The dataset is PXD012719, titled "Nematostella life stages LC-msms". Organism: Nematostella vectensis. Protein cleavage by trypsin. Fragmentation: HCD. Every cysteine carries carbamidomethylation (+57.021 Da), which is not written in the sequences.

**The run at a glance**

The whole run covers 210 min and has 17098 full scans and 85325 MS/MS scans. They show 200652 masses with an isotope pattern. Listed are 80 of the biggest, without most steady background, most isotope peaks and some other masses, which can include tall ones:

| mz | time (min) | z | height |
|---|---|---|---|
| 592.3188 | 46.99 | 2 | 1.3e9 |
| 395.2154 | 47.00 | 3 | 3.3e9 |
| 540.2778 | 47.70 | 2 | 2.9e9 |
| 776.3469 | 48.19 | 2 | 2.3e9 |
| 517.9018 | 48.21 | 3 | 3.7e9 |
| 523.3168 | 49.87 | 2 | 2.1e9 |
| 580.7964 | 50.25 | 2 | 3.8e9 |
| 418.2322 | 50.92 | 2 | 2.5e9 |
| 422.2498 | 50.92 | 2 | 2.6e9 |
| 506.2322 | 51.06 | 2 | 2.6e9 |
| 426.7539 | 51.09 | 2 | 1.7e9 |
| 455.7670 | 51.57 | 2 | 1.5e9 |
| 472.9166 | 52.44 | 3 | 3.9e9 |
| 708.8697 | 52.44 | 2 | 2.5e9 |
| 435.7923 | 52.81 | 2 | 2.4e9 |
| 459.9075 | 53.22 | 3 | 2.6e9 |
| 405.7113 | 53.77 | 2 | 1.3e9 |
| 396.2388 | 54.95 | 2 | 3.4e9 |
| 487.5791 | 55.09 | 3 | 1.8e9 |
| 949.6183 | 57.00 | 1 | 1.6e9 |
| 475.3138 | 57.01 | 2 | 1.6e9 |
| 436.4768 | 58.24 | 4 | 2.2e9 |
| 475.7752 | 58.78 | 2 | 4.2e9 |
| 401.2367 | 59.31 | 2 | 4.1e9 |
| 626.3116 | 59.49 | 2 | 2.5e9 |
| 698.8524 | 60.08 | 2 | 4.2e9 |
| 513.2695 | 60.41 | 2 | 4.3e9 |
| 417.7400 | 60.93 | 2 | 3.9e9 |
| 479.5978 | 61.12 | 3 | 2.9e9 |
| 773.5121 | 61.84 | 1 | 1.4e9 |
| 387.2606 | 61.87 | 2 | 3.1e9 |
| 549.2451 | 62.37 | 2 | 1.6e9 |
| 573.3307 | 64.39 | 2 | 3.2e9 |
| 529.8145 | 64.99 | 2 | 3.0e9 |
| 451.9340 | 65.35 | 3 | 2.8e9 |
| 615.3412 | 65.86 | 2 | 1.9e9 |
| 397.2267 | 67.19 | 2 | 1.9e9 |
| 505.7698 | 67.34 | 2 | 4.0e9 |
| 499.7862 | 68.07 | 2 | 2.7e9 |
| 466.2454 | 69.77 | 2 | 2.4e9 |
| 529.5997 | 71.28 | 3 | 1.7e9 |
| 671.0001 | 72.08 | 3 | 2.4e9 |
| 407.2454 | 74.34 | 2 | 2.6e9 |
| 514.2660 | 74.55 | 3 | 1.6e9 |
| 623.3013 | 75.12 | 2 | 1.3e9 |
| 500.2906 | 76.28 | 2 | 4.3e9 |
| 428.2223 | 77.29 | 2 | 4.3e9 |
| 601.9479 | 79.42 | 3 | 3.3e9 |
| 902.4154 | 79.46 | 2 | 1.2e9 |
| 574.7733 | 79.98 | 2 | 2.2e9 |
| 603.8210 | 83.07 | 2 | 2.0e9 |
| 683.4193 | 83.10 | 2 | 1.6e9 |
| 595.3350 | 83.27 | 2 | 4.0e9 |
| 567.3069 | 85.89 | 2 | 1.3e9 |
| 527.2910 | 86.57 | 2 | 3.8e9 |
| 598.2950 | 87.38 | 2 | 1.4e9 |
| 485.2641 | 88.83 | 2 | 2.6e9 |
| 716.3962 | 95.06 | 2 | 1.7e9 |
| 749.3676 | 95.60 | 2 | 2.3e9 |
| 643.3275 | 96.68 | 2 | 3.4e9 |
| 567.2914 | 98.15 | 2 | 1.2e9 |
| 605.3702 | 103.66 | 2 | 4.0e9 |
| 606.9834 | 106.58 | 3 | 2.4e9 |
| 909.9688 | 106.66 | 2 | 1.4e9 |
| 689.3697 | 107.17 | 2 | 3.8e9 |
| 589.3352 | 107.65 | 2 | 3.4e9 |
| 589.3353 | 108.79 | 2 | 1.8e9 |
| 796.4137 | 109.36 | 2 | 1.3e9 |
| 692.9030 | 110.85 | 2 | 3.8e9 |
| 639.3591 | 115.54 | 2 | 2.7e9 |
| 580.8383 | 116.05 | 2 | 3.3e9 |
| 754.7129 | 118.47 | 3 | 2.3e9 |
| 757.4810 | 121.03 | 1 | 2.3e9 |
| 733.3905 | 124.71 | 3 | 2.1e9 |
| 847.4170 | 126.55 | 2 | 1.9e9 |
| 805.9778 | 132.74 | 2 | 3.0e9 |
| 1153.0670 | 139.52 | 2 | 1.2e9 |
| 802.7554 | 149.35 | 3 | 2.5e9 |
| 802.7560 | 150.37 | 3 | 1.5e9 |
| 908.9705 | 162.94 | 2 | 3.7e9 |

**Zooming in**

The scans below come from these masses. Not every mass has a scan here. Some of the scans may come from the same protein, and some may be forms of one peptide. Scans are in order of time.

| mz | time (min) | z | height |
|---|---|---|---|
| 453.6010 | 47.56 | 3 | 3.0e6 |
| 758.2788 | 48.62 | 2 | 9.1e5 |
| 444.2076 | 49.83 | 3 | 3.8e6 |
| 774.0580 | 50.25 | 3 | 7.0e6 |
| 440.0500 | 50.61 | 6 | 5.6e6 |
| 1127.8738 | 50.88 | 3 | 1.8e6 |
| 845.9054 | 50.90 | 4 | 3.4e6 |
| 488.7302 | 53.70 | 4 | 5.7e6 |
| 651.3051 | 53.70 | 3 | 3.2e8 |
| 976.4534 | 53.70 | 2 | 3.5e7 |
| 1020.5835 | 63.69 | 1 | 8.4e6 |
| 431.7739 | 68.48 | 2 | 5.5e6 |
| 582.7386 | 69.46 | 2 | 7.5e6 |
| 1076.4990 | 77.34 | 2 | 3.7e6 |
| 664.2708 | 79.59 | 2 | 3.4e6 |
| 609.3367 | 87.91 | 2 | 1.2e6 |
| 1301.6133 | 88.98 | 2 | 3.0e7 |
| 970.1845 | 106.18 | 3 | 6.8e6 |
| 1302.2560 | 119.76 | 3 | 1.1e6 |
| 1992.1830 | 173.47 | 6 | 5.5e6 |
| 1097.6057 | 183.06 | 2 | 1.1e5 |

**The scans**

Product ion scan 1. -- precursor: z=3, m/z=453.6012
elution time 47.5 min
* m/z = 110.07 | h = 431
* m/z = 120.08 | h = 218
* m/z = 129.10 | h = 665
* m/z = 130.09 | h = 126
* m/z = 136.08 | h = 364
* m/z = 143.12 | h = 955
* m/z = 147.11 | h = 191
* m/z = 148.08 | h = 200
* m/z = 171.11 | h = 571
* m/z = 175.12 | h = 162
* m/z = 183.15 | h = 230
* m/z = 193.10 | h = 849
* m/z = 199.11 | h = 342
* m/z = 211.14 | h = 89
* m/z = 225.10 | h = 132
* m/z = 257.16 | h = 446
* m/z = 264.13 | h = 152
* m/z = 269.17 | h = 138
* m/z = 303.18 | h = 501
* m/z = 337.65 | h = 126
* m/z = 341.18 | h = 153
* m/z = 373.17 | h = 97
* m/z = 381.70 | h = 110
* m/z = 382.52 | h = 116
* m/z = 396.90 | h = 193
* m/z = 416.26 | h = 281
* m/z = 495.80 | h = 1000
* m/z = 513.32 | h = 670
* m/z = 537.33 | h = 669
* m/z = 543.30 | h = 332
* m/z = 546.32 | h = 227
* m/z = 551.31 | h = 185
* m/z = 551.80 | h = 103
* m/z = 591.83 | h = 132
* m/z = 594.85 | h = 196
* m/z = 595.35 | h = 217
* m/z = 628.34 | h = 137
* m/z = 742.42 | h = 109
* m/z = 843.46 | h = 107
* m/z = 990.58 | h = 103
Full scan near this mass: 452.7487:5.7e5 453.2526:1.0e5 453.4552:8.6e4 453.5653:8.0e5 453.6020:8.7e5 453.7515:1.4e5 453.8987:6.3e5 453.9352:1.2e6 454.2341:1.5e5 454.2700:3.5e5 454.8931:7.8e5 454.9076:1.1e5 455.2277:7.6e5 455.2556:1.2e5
Peptide: GIPTPDKIPHRK [90%]
Interpreted peaks: 147.11 -> y1 | 537.33 -> y4 | 269.17 -> y4++ | 990.58 -> y8 | 495.80 -> y8++ | 546.32 -> y9++ | 594.85 -> y10++ | 396.90 -> y10+++ | 171.11 -> b2 | 129.10 -> y1-H2O | 130.09 -> y1-NH3 | 143.12 -> a2 | 341.18 -> internal PDK | 110.07 -> H immonium | 595.35 -> y10++ M+1

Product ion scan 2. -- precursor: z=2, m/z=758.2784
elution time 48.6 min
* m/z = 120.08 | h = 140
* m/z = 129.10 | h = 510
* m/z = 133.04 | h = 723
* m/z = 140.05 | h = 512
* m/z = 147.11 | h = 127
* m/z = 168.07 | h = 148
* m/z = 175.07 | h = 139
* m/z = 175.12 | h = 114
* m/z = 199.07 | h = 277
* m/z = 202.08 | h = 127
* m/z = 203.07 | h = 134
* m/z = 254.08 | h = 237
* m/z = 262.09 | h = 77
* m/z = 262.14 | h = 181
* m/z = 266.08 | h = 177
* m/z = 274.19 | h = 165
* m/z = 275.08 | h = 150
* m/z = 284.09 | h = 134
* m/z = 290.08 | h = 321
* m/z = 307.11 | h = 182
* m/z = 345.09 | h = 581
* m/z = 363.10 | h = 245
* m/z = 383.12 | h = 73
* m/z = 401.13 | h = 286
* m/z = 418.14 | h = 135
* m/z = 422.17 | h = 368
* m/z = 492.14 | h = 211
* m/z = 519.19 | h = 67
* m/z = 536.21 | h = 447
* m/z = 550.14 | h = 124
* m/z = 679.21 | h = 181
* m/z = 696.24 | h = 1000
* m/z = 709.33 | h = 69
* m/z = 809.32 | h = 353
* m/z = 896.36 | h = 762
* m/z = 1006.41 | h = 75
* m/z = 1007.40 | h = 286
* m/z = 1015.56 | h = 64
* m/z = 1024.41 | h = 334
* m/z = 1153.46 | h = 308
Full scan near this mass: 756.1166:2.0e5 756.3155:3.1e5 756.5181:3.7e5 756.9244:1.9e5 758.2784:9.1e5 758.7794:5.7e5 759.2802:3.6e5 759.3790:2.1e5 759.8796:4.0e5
Peptide: DSCEQSICNCDK [99%]
Interpreted peaks: 147.11 -> y1 | 262.14 -> y2 | 422.17 -> y3 | 536.21 -> y4 | 696.24 -> y5 | 809.32 -> y6 | 896.36 -> y7 | 1024.41 -> y8 | 1153.46 -> y9 | 203.07 -> b2 | 363.10 -> b3 | 492.14 -> b4 | 129.10 -> y1-H2O | 519.19 -> y4-NH3 | 679.21 -> y5-NH3 | 1006.41 -> y8-H2O | 1007.40 -> y8-NH3 | 345.09 -> b3-H2O | 175.07 -> a2 | 262.09 -> internal CE-CO | 275.08 -> internal CN | 290.08 -> internal CE | 418.14 -> internal CEQ | 550.14 -> internal CNCD | 133.04 -> C(cam) immonium

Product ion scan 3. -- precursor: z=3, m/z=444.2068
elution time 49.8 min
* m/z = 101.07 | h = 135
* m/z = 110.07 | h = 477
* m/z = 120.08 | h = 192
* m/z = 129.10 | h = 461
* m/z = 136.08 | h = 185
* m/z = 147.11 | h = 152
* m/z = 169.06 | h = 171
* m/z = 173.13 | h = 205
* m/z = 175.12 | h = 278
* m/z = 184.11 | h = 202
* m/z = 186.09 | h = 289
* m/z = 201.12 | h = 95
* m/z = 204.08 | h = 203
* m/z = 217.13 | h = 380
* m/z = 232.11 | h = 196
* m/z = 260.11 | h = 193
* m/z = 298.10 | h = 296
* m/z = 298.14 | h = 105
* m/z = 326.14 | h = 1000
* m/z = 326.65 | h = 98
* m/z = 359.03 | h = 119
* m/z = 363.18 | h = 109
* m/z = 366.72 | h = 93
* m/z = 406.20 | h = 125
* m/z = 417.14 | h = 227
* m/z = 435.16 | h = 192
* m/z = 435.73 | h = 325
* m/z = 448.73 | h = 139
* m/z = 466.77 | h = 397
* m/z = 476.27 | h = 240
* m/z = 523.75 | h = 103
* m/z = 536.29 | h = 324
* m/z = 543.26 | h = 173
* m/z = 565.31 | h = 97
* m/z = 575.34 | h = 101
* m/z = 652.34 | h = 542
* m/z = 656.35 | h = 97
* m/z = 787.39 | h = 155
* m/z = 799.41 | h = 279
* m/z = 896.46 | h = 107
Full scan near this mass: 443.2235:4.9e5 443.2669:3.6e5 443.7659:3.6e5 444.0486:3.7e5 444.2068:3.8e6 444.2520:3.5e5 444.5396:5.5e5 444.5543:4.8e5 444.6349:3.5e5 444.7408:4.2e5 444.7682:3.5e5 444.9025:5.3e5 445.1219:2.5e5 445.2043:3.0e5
Peptide: HCHPFSNLYR [99%]
Interpreted peaks: 175.12 -> y1 | 565.31 -> y4 | 652.34 -> y5 | 799.41 -> y6 | 896.46 -> y7 | 448.73 -> y7++ | 298.10 -> b2 | 435.16 -> b3 | 417.14 -> b3-H2O | 110.07 -> H immonium | 120.08 -> F immonium | 136.08 -> Y immonium
Probable co-eluting peptide: GQVCVMIHSGSR (3+, m/z 444.22): 186.09 -> b2 | 406.20 -> y4 | 543.26 -> y5 | 656.35 -> y6 | 787.39 -> y7

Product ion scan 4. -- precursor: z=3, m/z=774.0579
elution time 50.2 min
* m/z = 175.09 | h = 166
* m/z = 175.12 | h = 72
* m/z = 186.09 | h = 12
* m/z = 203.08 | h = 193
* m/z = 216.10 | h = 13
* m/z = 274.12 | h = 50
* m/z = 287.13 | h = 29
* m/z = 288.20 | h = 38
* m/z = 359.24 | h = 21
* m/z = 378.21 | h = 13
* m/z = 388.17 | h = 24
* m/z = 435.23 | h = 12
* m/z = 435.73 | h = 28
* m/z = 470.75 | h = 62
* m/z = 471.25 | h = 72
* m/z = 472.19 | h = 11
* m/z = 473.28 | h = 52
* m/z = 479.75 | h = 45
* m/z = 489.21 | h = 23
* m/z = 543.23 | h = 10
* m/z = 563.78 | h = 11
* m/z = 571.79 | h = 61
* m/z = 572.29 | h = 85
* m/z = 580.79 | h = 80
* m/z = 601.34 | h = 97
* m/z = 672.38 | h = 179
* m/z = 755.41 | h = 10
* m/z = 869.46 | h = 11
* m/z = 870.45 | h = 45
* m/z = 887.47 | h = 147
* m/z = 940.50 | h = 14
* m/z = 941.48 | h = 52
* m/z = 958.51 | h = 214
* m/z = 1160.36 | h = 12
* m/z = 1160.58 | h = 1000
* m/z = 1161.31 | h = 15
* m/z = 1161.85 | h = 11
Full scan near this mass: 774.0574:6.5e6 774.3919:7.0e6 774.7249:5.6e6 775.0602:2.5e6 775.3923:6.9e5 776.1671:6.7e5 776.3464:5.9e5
Peptide: SYKMLHGADRAMANTAQNALR at M+1 [90%]
Interpreted peaks: 175.12 -> y1 | 288.20 -> y2 | 359.24 -> y3 | 473.28 -> y4 | 601.34 -> y5 | 672.38 -> y6 | 887.47 -> y8 | 958.51 -> y9 | 479.75 -> y9++ | 1160.58 -> y11 | 580.79 -> y11++ | 755.41 -> y7-H2O | 378.21 -> y7-H2O++ | 869.46 -> y8-H2O | 870.45 -> y8-NH3 | 435.23 -> y8-H2O++ | 435.73 -> y8-NH3++ | 940.50 -> y9-H2O | 941.48 -> y9-NH3 | 470.75 -> y9-H2O++ | 571.79 -> y11-H2O++ | 572.29 -> y11-NH3++ | 175.09 -> internal AM-CO | 186.09 -> internal AN | 203.08 -> internal AM | 216.10 -> internal NT | 274.12 -> internal AMA | 287.13 -> internal ANT | 388.17 -> internal AMAN | 471.25 -> y9-H2O++ M+1

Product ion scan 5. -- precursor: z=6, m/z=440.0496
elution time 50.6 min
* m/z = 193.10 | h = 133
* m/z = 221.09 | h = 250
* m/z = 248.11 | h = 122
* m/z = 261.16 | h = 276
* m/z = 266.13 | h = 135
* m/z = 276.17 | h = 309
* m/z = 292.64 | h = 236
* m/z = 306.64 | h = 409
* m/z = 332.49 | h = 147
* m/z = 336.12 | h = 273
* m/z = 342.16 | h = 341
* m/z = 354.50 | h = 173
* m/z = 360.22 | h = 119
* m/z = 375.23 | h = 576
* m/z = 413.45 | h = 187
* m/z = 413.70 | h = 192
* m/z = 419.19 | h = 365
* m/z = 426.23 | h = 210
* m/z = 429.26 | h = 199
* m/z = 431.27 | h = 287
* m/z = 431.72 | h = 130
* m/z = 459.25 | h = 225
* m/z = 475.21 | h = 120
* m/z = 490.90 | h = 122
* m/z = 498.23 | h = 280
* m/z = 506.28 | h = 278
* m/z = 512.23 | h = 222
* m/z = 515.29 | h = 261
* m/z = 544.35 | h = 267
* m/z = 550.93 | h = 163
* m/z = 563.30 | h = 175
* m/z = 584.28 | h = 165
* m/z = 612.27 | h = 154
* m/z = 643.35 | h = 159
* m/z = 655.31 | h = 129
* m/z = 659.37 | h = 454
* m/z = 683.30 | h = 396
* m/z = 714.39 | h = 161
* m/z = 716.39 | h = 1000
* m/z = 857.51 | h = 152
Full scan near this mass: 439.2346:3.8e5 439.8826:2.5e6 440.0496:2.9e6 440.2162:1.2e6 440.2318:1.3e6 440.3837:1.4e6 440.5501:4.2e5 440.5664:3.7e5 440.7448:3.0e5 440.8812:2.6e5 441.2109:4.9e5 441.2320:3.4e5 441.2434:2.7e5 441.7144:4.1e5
Peptide: RCGTHAPGWM[Oxidation]VGAHPT[Formyl]LAQGMVTR [30%]
Interpreted peaks: 276.17 -> y2 | 375.23 -> y3 | 563.30 -> y5 | 475.21 -> b4 | 612.27 -> b5 | 306.64 -> b5++ | 683.30 -> b6 | 342.16 -> b6++ | 419.19 -> b8++ | 512.23 -> b9++ | 655.31 -> a6 | 266.13 -> internal GAH

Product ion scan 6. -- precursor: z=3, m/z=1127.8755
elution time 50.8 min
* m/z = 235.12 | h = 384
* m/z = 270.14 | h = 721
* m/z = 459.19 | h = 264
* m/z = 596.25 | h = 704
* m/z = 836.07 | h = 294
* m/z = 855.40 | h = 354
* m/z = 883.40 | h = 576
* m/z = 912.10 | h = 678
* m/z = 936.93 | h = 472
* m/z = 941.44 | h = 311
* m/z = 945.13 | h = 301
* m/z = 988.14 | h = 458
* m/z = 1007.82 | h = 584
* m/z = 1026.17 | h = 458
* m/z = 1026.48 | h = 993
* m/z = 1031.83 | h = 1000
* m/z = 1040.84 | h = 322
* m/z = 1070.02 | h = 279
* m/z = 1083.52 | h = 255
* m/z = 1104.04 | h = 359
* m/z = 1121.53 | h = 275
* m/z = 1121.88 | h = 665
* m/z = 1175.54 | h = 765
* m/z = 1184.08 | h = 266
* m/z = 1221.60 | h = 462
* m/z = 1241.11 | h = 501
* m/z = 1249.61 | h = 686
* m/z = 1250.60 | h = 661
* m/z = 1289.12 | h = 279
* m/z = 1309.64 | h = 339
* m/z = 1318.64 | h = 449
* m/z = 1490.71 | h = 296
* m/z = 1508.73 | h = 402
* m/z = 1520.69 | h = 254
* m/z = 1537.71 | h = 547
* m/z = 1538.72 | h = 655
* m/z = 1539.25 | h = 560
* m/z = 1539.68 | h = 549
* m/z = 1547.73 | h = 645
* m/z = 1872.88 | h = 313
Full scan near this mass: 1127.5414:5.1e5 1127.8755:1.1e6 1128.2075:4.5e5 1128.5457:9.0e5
Peptide: TSVPMTEHPVTQTVPTHPHQPHHTNVEVEN at M+1 [60%]
Interpreted peaks: 941.44 -> y8 | 1175.54 -> y10 | 1537.71 -> y13 | 1872.88 -> y16 | 936.93 -> y16++ | 1249.61 -> y22++ | 883.40 -> b8 | 1508.73 -> b14 | 1289.12 -> b23++ | 1520.69 -> y13-NH3 | 1241.11 -> y22-NH3++ | 1309.64 -> y23-NH3++ | 1538.72 -> y27-NH3++ | 270.14 -> b3-H2O | 1490.71 -> b14-H2O | 855.40 -> a8 | 1121.53 -> precursor-H2O+++ | 1121.88 -> precursor-NH3+++ | 235.12 -> internal HP | 459.19 -> internal PMTE | 596.25 -> internal PMTEH

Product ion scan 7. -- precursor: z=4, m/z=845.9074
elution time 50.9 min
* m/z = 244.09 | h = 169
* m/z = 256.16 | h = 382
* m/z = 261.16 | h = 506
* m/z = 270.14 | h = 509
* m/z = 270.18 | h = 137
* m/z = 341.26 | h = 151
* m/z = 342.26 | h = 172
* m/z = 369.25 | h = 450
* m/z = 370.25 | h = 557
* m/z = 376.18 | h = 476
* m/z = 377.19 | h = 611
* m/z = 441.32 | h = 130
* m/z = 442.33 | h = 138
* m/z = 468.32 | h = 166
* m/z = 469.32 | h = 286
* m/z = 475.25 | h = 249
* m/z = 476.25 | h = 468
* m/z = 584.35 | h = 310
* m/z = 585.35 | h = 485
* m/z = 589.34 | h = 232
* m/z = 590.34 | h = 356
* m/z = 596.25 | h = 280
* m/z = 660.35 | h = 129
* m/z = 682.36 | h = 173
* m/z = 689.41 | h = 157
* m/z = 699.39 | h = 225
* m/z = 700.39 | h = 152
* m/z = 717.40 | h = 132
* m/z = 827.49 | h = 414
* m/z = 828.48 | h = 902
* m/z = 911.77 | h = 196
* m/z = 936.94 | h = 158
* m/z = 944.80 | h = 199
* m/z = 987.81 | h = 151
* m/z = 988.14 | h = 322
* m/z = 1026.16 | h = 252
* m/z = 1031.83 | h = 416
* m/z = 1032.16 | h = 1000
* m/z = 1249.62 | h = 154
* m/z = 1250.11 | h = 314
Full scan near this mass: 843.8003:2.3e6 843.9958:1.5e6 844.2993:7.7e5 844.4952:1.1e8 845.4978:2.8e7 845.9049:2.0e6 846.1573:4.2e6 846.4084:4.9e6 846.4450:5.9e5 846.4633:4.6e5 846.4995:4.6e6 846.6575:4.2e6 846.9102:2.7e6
Peptide: TSVPMTEHPVTQTVPTHPHQPHHTNVEVEN [60%]
Interpreted peaks: 936.94 -> y16++ | 1249.62 -> y22++ | 1031.83 -> y27+++ | 244.09 -> y2-H2O | 270.14 -> b3-H2O | 1032.16 -> y27+++ M+1 | 1250.11 -> y22++ M+1

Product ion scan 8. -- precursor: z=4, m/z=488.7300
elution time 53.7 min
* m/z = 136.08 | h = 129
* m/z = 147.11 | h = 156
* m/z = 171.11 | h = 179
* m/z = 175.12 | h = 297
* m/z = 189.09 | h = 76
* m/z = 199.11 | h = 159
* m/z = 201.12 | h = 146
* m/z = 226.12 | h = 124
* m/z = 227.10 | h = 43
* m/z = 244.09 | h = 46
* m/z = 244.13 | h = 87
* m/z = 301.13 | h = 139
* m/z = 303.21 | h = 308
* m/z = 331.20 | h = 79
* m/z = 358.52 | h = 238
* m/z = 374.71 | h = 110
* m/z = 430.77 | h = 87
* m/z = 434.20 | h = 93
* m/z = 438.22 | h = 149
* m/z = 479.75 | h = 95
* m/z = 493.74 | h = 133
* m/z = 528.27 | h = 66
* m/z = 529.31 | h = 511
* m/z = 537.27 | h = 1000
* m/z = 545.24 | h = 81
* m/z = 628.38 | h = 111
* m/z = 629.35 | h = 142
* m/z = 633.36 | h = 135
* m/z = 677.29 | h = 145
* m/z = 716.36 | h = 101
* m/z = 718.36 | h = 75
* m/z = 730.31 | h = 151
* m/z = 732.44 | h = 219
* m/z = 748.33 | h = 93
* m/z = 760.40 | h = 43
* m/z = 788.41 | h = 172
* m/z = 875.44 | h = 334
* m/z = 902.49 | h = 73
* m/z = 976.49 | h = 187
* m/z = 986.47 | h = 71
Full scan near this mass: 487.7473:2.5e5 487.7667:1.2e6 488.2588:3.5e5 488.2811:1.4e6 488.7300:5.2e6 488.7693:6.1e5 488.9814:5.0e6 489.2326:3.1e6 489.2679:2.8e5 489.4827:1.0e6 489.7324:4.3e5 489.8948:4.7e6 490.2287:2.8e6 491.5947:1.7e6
Peptide: FTGQAGN[Deamidated]AMPTSCVPEKR [85%]
Interpreted peaks: 175.12 -> y1 | 303.21 -> y2 | 529.31 -> y4 | 628.38 -> y5 | 788.41 -> y6 | 875.44 -> y7 | 438.22 -> y7++ | 976.49 -> y8 | 537.27 -> y9++ | 358.52 -> y9+++ | 434.20 -> b4 | 677.29 -> b7 | 748.33 -> b8 | 528.27 -> y9-H2O++ | 545.24 -> b6-NH3 | 730.31 -> b8-H2O | 171.11 -> internal PT-CO | 189.09 -> internal TS | 199.11 -> internal PT | 227.10 -> internal PE | 244.09 -> internal AGN[Deamidated]

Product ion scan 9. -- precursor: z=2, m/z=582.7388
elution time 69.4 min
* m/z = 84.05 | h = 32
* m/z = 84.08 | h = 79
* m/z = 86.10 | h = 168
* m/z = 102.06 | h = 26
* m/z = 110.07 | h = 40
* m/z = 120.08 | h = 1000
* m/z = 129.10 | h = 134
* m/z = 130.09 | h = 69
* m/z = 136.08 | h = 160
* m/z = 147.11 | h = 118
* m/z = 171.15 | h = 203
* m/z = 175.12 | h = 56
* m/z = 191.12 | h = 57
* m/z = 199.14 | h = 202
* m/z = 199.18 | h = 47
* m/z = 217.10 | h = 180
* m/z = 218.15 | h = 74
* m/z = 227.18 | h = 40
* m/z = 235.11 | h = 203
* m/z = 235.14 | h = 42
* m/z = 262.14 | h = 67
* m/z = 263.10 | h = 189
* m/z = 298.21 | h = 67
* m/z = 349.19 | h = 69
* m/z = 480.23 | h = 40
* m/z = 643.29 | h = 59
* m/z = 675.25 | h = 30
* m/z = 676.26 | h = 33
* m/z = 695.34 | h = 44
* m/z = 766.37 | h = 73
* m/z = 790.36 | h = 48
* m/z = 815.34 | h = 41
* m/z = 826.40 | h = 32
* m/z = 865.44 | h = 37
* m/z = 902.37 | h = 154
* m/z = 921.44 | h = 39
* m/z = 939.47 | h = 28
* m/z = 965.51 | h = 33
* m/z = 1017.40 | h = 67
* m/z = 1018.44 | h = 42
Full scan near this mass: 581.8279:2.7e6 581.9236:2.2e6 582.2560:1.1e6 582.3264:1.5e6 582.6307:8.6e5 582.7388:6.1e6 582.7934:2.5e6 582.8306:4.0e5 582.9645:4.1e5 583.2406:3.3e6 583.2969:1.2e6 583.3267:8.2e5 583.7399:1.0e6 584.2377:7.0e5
Peptide: FDSGDYMMAK [99%]
Interpreted peaks: 147.11 -> y1 | 218.15 -> y2 | 349.19 -> y3 | 480.23 -> y4 | 643.29 -> y5 | 815.34 -> y7 | 902.37 -> y8 | 1017.40 -> y9 | 263.10 -> b2 | 129.10 -> y1-H2O | 130.09 -> y1-NH3 | 235.11 -> a2 | 84.08 -> K-NH3 immonium | 120.08 -> F immonium | 136.08 -> Y immonium

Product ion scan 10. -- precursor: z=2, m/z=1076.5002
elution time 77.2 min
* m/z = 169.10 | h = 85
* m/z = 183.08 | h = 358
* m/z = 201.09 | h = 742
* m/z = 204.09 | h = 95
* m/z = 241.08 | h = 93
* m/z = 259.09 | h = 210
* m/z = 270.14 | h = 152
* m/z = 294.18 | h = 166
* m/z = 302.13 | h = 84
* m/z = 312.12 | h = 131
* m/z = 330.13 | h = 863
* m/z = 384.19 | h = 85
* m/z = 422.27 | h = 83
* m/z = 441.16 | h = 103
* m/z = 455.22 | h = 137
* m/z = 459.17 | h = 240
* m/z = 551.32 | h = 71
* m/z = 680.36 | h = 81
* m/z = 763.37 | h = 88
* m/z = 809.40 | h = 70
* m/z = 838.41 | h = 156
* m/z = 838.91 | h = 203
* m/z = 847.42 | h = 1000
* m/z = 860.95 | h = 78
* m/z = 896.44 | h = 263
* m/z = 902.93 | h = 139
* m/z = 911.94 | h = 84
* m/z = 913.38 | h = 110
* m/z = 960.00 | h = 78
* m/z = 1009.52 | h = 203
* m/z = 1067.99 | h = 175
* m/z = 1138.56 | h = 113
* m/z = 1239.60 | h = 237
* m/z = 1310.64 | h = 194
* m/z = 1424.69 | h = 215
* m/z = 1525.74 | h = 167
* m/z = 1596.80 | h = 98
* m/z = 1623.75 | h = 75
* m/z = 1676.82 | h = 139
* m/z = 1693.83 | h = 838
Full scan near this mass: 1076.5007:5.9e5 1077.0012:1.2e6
Peptide: [Acetyl]-SAEEPATNATELSEEEKFK [99%]
Interpreted peaks: 294.18 -> y2 | 422.27 -> y3 | 551.32 -> y4 | 680.36 -> y5 | 809.40 -> y6 | 896.44 -> y7 | 1009.52 -> y8 | 1138.56 -> y9 | 1239.60 -> y10 | 1310.64 -> y11 | 1424.69 -> y12 | 1525.74 -> y13 | 763.37 -> y13++ | 1693.83 -> y15 | 847.42 -> y15++ | 911.94 -> y16++ | 201.09 -> b2 | 330.13 -> b3 | 459.17 -> b4 | 913.38 -> b9 | 838.41 -> y15-H2O++ | 838.91 -> y15-NH3++ | 902.93 -> y16-H2O++ | 183.08 -> b2-H2O | 312.12 -> b3-H2O | 441.16 -> b4-H2O | 302.13 -> a3 | 1067.99 -> precursor-NH3++ | 169.10 -> internal PA | 241.08 -> internal EE-H2O | 259.09 -> internal EE | 270.14 -> internal PAT | 384.19 -> internal PATN | 455.22 -> internal PATNA

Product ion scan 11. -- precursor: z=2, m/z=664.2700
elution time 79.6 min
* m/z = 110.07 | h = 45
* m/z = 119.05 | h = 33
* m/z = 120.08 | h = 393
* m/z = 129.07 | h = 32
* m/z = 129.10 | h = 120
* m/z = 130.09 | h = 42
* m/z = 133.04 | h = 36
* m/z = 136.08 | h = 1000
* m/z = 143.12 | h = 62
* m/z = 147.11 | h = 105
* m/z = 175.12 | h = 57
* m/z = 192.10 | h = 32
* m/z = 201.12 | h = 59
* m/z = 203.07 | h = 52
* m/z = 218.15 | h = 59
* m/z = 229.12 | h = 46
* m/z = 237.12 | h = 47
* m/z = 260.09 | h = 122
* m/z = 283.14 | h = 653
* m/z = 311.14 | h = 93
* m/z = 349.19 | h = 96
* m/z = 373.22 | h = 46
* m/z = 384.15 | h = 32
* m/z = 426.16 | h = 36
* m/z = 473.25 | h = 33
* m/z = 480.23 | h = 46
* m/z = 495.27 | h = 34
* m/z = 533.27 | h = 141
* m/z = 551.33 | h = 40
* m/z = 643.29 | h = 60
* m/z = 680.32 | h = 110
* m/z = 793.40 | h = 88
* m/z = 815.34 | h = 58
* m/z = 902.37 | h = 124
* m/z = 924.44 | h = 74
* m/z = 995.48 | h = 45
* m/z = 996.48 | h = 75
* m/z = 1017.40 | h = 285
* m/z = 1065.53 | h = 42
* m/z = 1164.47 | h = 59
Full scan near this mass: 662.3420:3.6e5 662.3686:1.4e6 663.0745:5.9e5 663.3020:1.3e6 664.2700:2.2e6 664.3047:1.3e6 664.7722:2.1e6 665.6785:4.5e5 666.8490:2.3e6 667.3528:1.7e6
Against scan 9, this peptide measures about 163.06 Da heavier. The peaks in common include scan 9's y1, y2, y3, y4, y5, y7, y8 and y9. Moved by the same mass: that scan's b2 to 426.16 (b3 here).
Peptide: YFDSGDYMMAK [99%]
Interpreted peaks: 147.11 -> y1 | 218.15 -> y2 | 349.19 -> y3 | 480.23 -> y4 | 643.29 -> y5 | 815.34 -> y7 | 902.37 -> y8 | 1017.40 -> y9 | 1164.47 -> y10 | 311.14 -> b2 | 426.16 -> b3 | 129.10 -> y1-H2O | 130.09 -> y1-NH3 | 201.12 -> y2-NH3 | 283.14 -> a2 | 203.07 -> internal DS | 260.09 -> internal DSG | 120.08 -> F immonium | 136.08 -> Y immonium

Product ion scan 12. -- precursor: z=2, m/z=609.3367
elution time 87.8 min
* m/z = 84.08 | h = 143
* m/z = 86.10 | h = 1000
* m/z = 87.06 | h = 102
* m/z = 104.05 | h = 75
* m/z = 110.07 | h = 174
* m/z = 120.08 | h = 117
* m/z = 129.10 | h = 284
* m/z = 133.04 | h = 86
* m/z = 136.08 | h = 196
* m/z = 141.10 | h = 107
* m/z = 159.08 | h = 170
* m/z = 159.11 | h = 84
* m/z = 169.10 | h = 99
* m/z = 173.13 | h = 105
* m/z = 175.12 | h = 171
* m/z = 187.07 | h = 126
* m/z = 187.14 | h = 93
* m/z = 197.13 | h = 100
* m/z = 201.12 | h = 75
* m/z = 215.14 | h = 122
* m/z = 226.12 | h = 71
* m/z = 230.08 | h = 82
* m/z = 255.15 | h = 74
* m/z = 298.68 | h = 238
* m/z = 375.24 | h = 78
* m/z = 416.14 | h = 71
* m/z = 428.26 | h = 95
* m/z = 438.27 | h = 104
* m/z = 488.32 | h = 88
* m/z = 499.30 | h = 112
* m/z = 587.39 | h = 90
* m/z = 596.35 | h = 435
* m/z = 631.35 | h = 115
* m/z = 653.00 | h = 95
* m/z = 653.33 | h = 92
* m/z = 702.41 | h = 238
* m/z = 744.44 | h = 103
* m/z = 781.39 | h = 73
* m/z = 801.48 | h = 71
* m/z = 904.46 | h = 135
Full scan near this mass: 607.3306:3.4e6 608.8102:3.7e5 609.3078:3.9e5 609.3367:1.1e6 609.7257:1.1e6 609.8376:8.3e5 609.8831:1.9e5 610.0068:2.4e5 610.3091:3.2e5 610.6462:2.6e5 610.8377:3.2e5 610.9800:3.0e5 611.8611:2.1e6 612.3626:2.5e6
Peptide: ITVCLTIQNR [99%]
Interpreted peaks: 175.12 -> y1 | 631.35 -> y5 | 744.44 -> y6 | 904.46 -> y7 | 215.14 -> b2 | 197.13 -> b2-H2O | 187.14 -> a2 | 86.10 -> L/I immonium | 87.06 -> N immonium | 133.04 -> C(cam) immonium

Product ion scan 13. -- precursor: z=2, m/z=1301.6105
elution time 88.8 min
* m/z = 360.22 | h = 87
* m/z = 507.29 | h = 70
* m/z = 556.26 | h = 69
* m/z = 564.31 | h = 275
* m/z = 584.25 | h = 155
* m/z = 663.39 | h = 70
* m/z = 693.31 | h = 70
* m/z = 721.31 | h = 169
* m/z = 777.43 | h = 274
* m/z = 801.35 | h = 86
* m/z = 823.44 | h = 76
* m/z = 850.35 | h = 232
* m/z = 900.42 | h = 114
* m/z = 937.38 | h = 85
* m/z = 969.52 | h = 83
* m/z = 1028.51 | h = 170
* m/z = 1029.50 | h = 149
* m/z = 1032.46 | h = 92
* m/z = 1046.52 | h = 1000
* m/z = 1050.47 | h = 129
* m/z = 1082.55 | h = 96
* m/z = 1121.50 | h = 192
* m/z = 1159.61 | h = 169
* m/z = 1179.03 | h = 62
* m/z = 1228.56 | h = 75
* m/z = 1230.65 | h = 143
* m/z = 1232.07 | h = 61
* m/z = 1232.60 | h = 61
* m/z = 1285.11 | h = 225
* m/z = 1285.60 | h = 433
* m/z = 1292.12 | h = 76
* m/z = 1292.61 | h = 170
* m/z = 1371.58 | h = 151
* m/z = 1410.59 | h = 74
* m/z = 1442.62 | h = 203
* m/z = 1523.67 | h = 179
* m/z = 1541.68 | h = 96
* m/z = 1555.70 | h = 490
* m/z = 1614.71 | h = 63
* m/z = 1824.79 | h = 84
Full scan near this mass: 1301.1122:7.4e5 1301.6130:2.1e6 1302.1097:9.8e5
Peptide: EILGTCQSVGCTVDGMAPHDVIDK [60%]
Interpreted peaks: 823.44 -> y7 | 1082.55 -> y10 | 1614.71 -> y15 | 1228.56 -> b23++ | 1292.61 -> precursor-H2O++

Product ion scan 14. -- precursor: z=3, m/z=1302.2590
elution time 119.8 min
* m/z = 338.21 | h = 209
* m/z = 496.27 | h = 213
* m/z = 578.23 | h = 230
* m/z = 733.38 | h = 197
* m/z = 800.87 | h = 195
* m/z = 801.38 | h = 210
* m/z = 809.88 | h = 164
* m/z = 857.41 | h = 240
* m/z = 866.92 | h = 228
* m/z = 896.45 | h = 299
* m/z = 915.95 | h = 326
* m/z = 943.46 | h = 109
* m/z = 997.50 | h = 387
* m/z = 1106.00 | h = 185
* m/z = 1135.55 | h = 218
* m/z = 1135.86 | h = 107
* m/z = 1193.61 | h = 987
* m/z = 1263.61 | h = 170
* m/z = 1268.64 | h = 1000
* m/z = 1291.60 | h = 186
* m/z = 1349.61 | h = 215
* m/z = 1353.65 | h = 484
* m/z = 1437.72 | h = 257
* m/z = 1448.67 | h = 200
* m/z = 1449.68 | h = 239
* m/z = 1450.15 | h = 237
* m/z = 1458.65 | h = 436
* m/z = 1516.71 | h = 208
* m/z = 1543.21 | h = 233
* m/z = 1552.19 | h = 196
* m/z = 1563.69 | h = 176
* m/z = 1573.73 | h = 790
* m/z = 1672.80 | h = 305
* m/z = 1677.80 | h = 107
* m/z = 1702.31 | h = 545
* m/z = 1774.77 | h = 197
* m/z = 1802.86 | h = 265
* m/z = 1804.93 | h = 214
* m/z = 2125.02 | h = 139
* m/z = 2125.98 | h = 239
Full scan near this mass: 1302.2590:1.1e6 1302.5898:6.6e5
Peptide: EILGTCQSVGCTVDGMAPHDVIDKINSGEIEIEDSD at M+1 [60%]
Interpreted peaks: 578.23 -> y5 | 1448.67 -> y13 | 1563.69 -> y14 | 2125.02 -> y19 | 1458.65 -> y27++ | 1774.77 -> y33++ | 1449.68 -> b27++ | 338.21 -> b3-H2O | 496.27 -> b5-H2O

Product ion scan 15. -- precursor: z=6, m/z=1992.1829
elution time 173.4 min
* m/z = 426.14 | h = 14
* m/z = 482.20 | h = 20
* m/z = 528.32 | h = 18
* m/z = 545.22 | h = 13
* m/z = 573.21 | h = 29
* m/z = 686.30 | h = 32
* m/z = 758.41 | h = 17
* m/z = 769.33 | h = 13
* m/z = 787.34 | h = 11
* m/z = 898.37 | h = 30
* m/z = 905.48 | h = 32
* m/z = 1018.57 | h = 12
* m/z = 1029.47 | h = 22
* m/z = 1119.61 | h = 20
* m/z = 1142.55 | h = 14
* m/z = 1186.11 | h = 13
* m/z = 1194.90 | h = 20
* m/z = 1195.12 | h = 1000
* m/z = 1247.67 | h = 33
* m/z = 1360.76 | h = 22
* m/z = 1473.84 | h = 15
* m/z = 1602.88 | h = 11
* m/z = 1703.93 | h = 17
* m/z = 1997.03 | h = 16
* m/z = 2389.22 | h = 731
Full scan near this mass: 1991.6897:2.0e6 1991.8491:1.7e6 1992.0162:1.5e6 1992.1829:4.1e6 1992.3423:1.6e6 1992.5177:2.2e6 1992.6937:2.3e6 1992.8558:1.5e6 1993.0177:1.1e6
Peptide: no peptide assigned

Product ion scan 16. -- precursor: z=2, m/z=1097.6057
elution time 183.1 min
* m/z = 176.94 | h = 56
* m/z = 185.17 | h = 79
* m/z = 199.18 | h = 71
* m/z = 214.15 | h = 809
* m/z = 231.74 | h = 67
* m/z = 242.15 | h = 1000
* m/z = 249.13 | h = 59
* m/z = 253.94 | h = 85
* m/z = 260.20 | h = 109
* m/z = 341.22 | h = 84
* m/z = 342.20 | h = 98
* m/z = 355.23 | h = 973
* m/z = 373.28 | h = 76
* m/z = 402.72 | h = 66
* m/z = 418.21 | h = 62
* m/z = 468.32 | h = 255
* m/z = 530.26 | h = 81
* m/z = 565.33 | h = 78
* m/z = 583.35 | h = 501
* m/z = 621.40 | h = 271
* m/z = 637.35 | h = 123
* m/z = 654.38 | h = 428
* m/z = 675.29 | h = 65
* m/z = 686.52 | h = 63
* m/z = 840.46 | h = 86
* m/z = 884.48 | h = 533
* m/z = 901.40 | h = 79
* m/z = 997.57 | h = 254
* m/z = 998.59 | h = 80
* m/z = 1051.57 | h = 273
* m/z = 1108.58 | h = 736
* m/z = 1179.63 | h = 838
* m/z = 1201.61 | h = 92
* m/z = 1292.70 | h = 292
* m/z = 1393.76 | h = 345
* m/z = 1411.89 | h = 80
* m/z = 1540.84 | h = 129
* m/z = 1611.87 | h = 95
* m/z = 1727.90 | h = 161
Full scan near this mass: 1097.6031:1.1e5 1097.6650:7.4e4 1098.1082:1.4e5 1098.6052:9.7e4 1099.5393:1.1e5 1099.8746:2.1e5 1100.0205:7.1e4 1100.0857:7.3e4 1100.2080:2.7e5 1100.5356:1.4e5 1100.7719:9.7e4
Peptide: no confident match

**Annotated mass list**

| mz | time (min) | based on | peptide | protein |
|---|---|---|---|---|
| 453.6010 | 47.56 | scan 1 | GIPTPDKIPHRK | cAMP-regulated phosphoprotein 19 (A7SV53) |
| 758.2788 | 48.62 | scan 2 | DSCEQSICNCDK | Phospholipase A2-like central domain-containing protein (A7RYD7) |
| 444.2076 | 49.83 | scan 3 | HCHPFSNLYR | Phospholipase A2-like central domain-containing protein (A7RYD7) |
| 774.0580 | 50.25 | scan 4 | SYKMLHGADRAMANTAQNALR at M+1 | a variant or close relative of UMOD/GP2/OIT3-like D8C domain-containing protein (A7RPI2) |
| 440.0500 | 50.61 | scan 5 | RCGTHAPGWM[Oxidation]VGAHPT[Formyl]LAQGMVTR (only a guess) | a variant or close relative of UMOD/GP2/OIT3-like D8C domain-containing protein (A7RPI2), if the peptide is right |
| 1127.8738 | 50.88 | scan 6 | TSVPMTEHPVTQTVPTHPHQPHHTNVEVEN at M+1 (uncertain) | cAMP-regulated phosphoprotein 19 (A7SV53), if the peptide is right |
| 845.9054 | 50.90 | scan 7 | TSVPMTEHPVTQTVPTHPHQPHHTNVEVEN (uncertain) | cAMP-regulated phosphoprotein 19 (A7SV53), if the peptide is right |
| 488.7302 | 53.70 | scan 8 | FTGQAGN[Deamidated]AMPTSCVPEKR | a variant or close relative of UMOD/GP2/OIT3-like D8C domain-containing protein (A7RPI2) |
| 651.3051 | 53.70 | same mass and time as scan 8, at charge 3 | FTGQAGN[Deamidated]AMPTSCVPEKR | a variant or close relative of UMOD/GP2/OIT3-like D8C domain-containing protein (A7RPI2) |
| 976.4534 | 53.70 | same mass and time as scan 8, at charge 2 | FTGQAGN[Deamidated]AMPTSCVPEKR | a variant or close relative of UMOD/GP2/OIT3-like D8C domain-containing protein (A7RPI2) |
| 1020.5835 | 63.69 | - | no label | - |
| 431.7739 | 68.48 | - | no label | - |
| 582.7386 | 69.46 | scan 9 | FDSGDYMMAK | cAMP-regulated phosphoprotein 19 (A7SV53) |
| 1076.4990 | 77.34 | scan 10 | [Acetyl]-SAEEPATNATELSEEEKFK | cAMP-regulated phosphoprotein 19 (A7SV53) |
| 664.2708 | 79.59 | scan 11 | YFDSGDYMMAK | cAMP-regulated phosphoprotein 19 (A7SV53) |
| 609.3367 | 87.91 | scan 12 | ITVCLTIQNR | Large ribosomal subunit protein uL11 (A7REW3) |
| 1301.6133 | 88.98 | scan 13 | EILGTCQSVGCTVDGMAPHDVIDK (uncertain) | Large ribosomal subunit protein uL11 (A7REW3), if the peptide is right |
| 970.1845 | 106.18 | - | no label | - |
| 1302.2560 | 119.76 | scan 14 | EILGTCQSVGCTVDGMAPHDVIDKINSGEIEIEDSD at M+1 (uncertain) | Large ribosomal subunit protein uL11 (A7REW3), if the peptide is right |
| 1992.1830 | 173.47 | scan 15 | no label | - |
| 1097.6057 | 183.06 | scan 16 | no label | - |

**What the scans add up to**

- Scans 1, 9, 10 and 11: 4 peptides of cAMP-regulated phosphoprotein 19 (NEMVEDRAFT_v1g247595, A7SV53). These scans cover residues 2-20, 44-54 and 74-85 of its 115 residues. Scans 6 and 7 may belong here too.
- Scans 2 and 3: 2 peptides of Phospholipase A2-like central domain-containing protein (NEMVEDRAFT_v1g39271, A7RYD7). These scans cover residues 52-61 and 81-92 of its 107 residues.
- Scans 4 and 8: 2 peptides of UMOD/GP2/OIT3-like D8C domain-containing protein (NEMVEDRAFT_v1g200164, A7RPI2) or of its close relatives. Scan 5 may belong here too.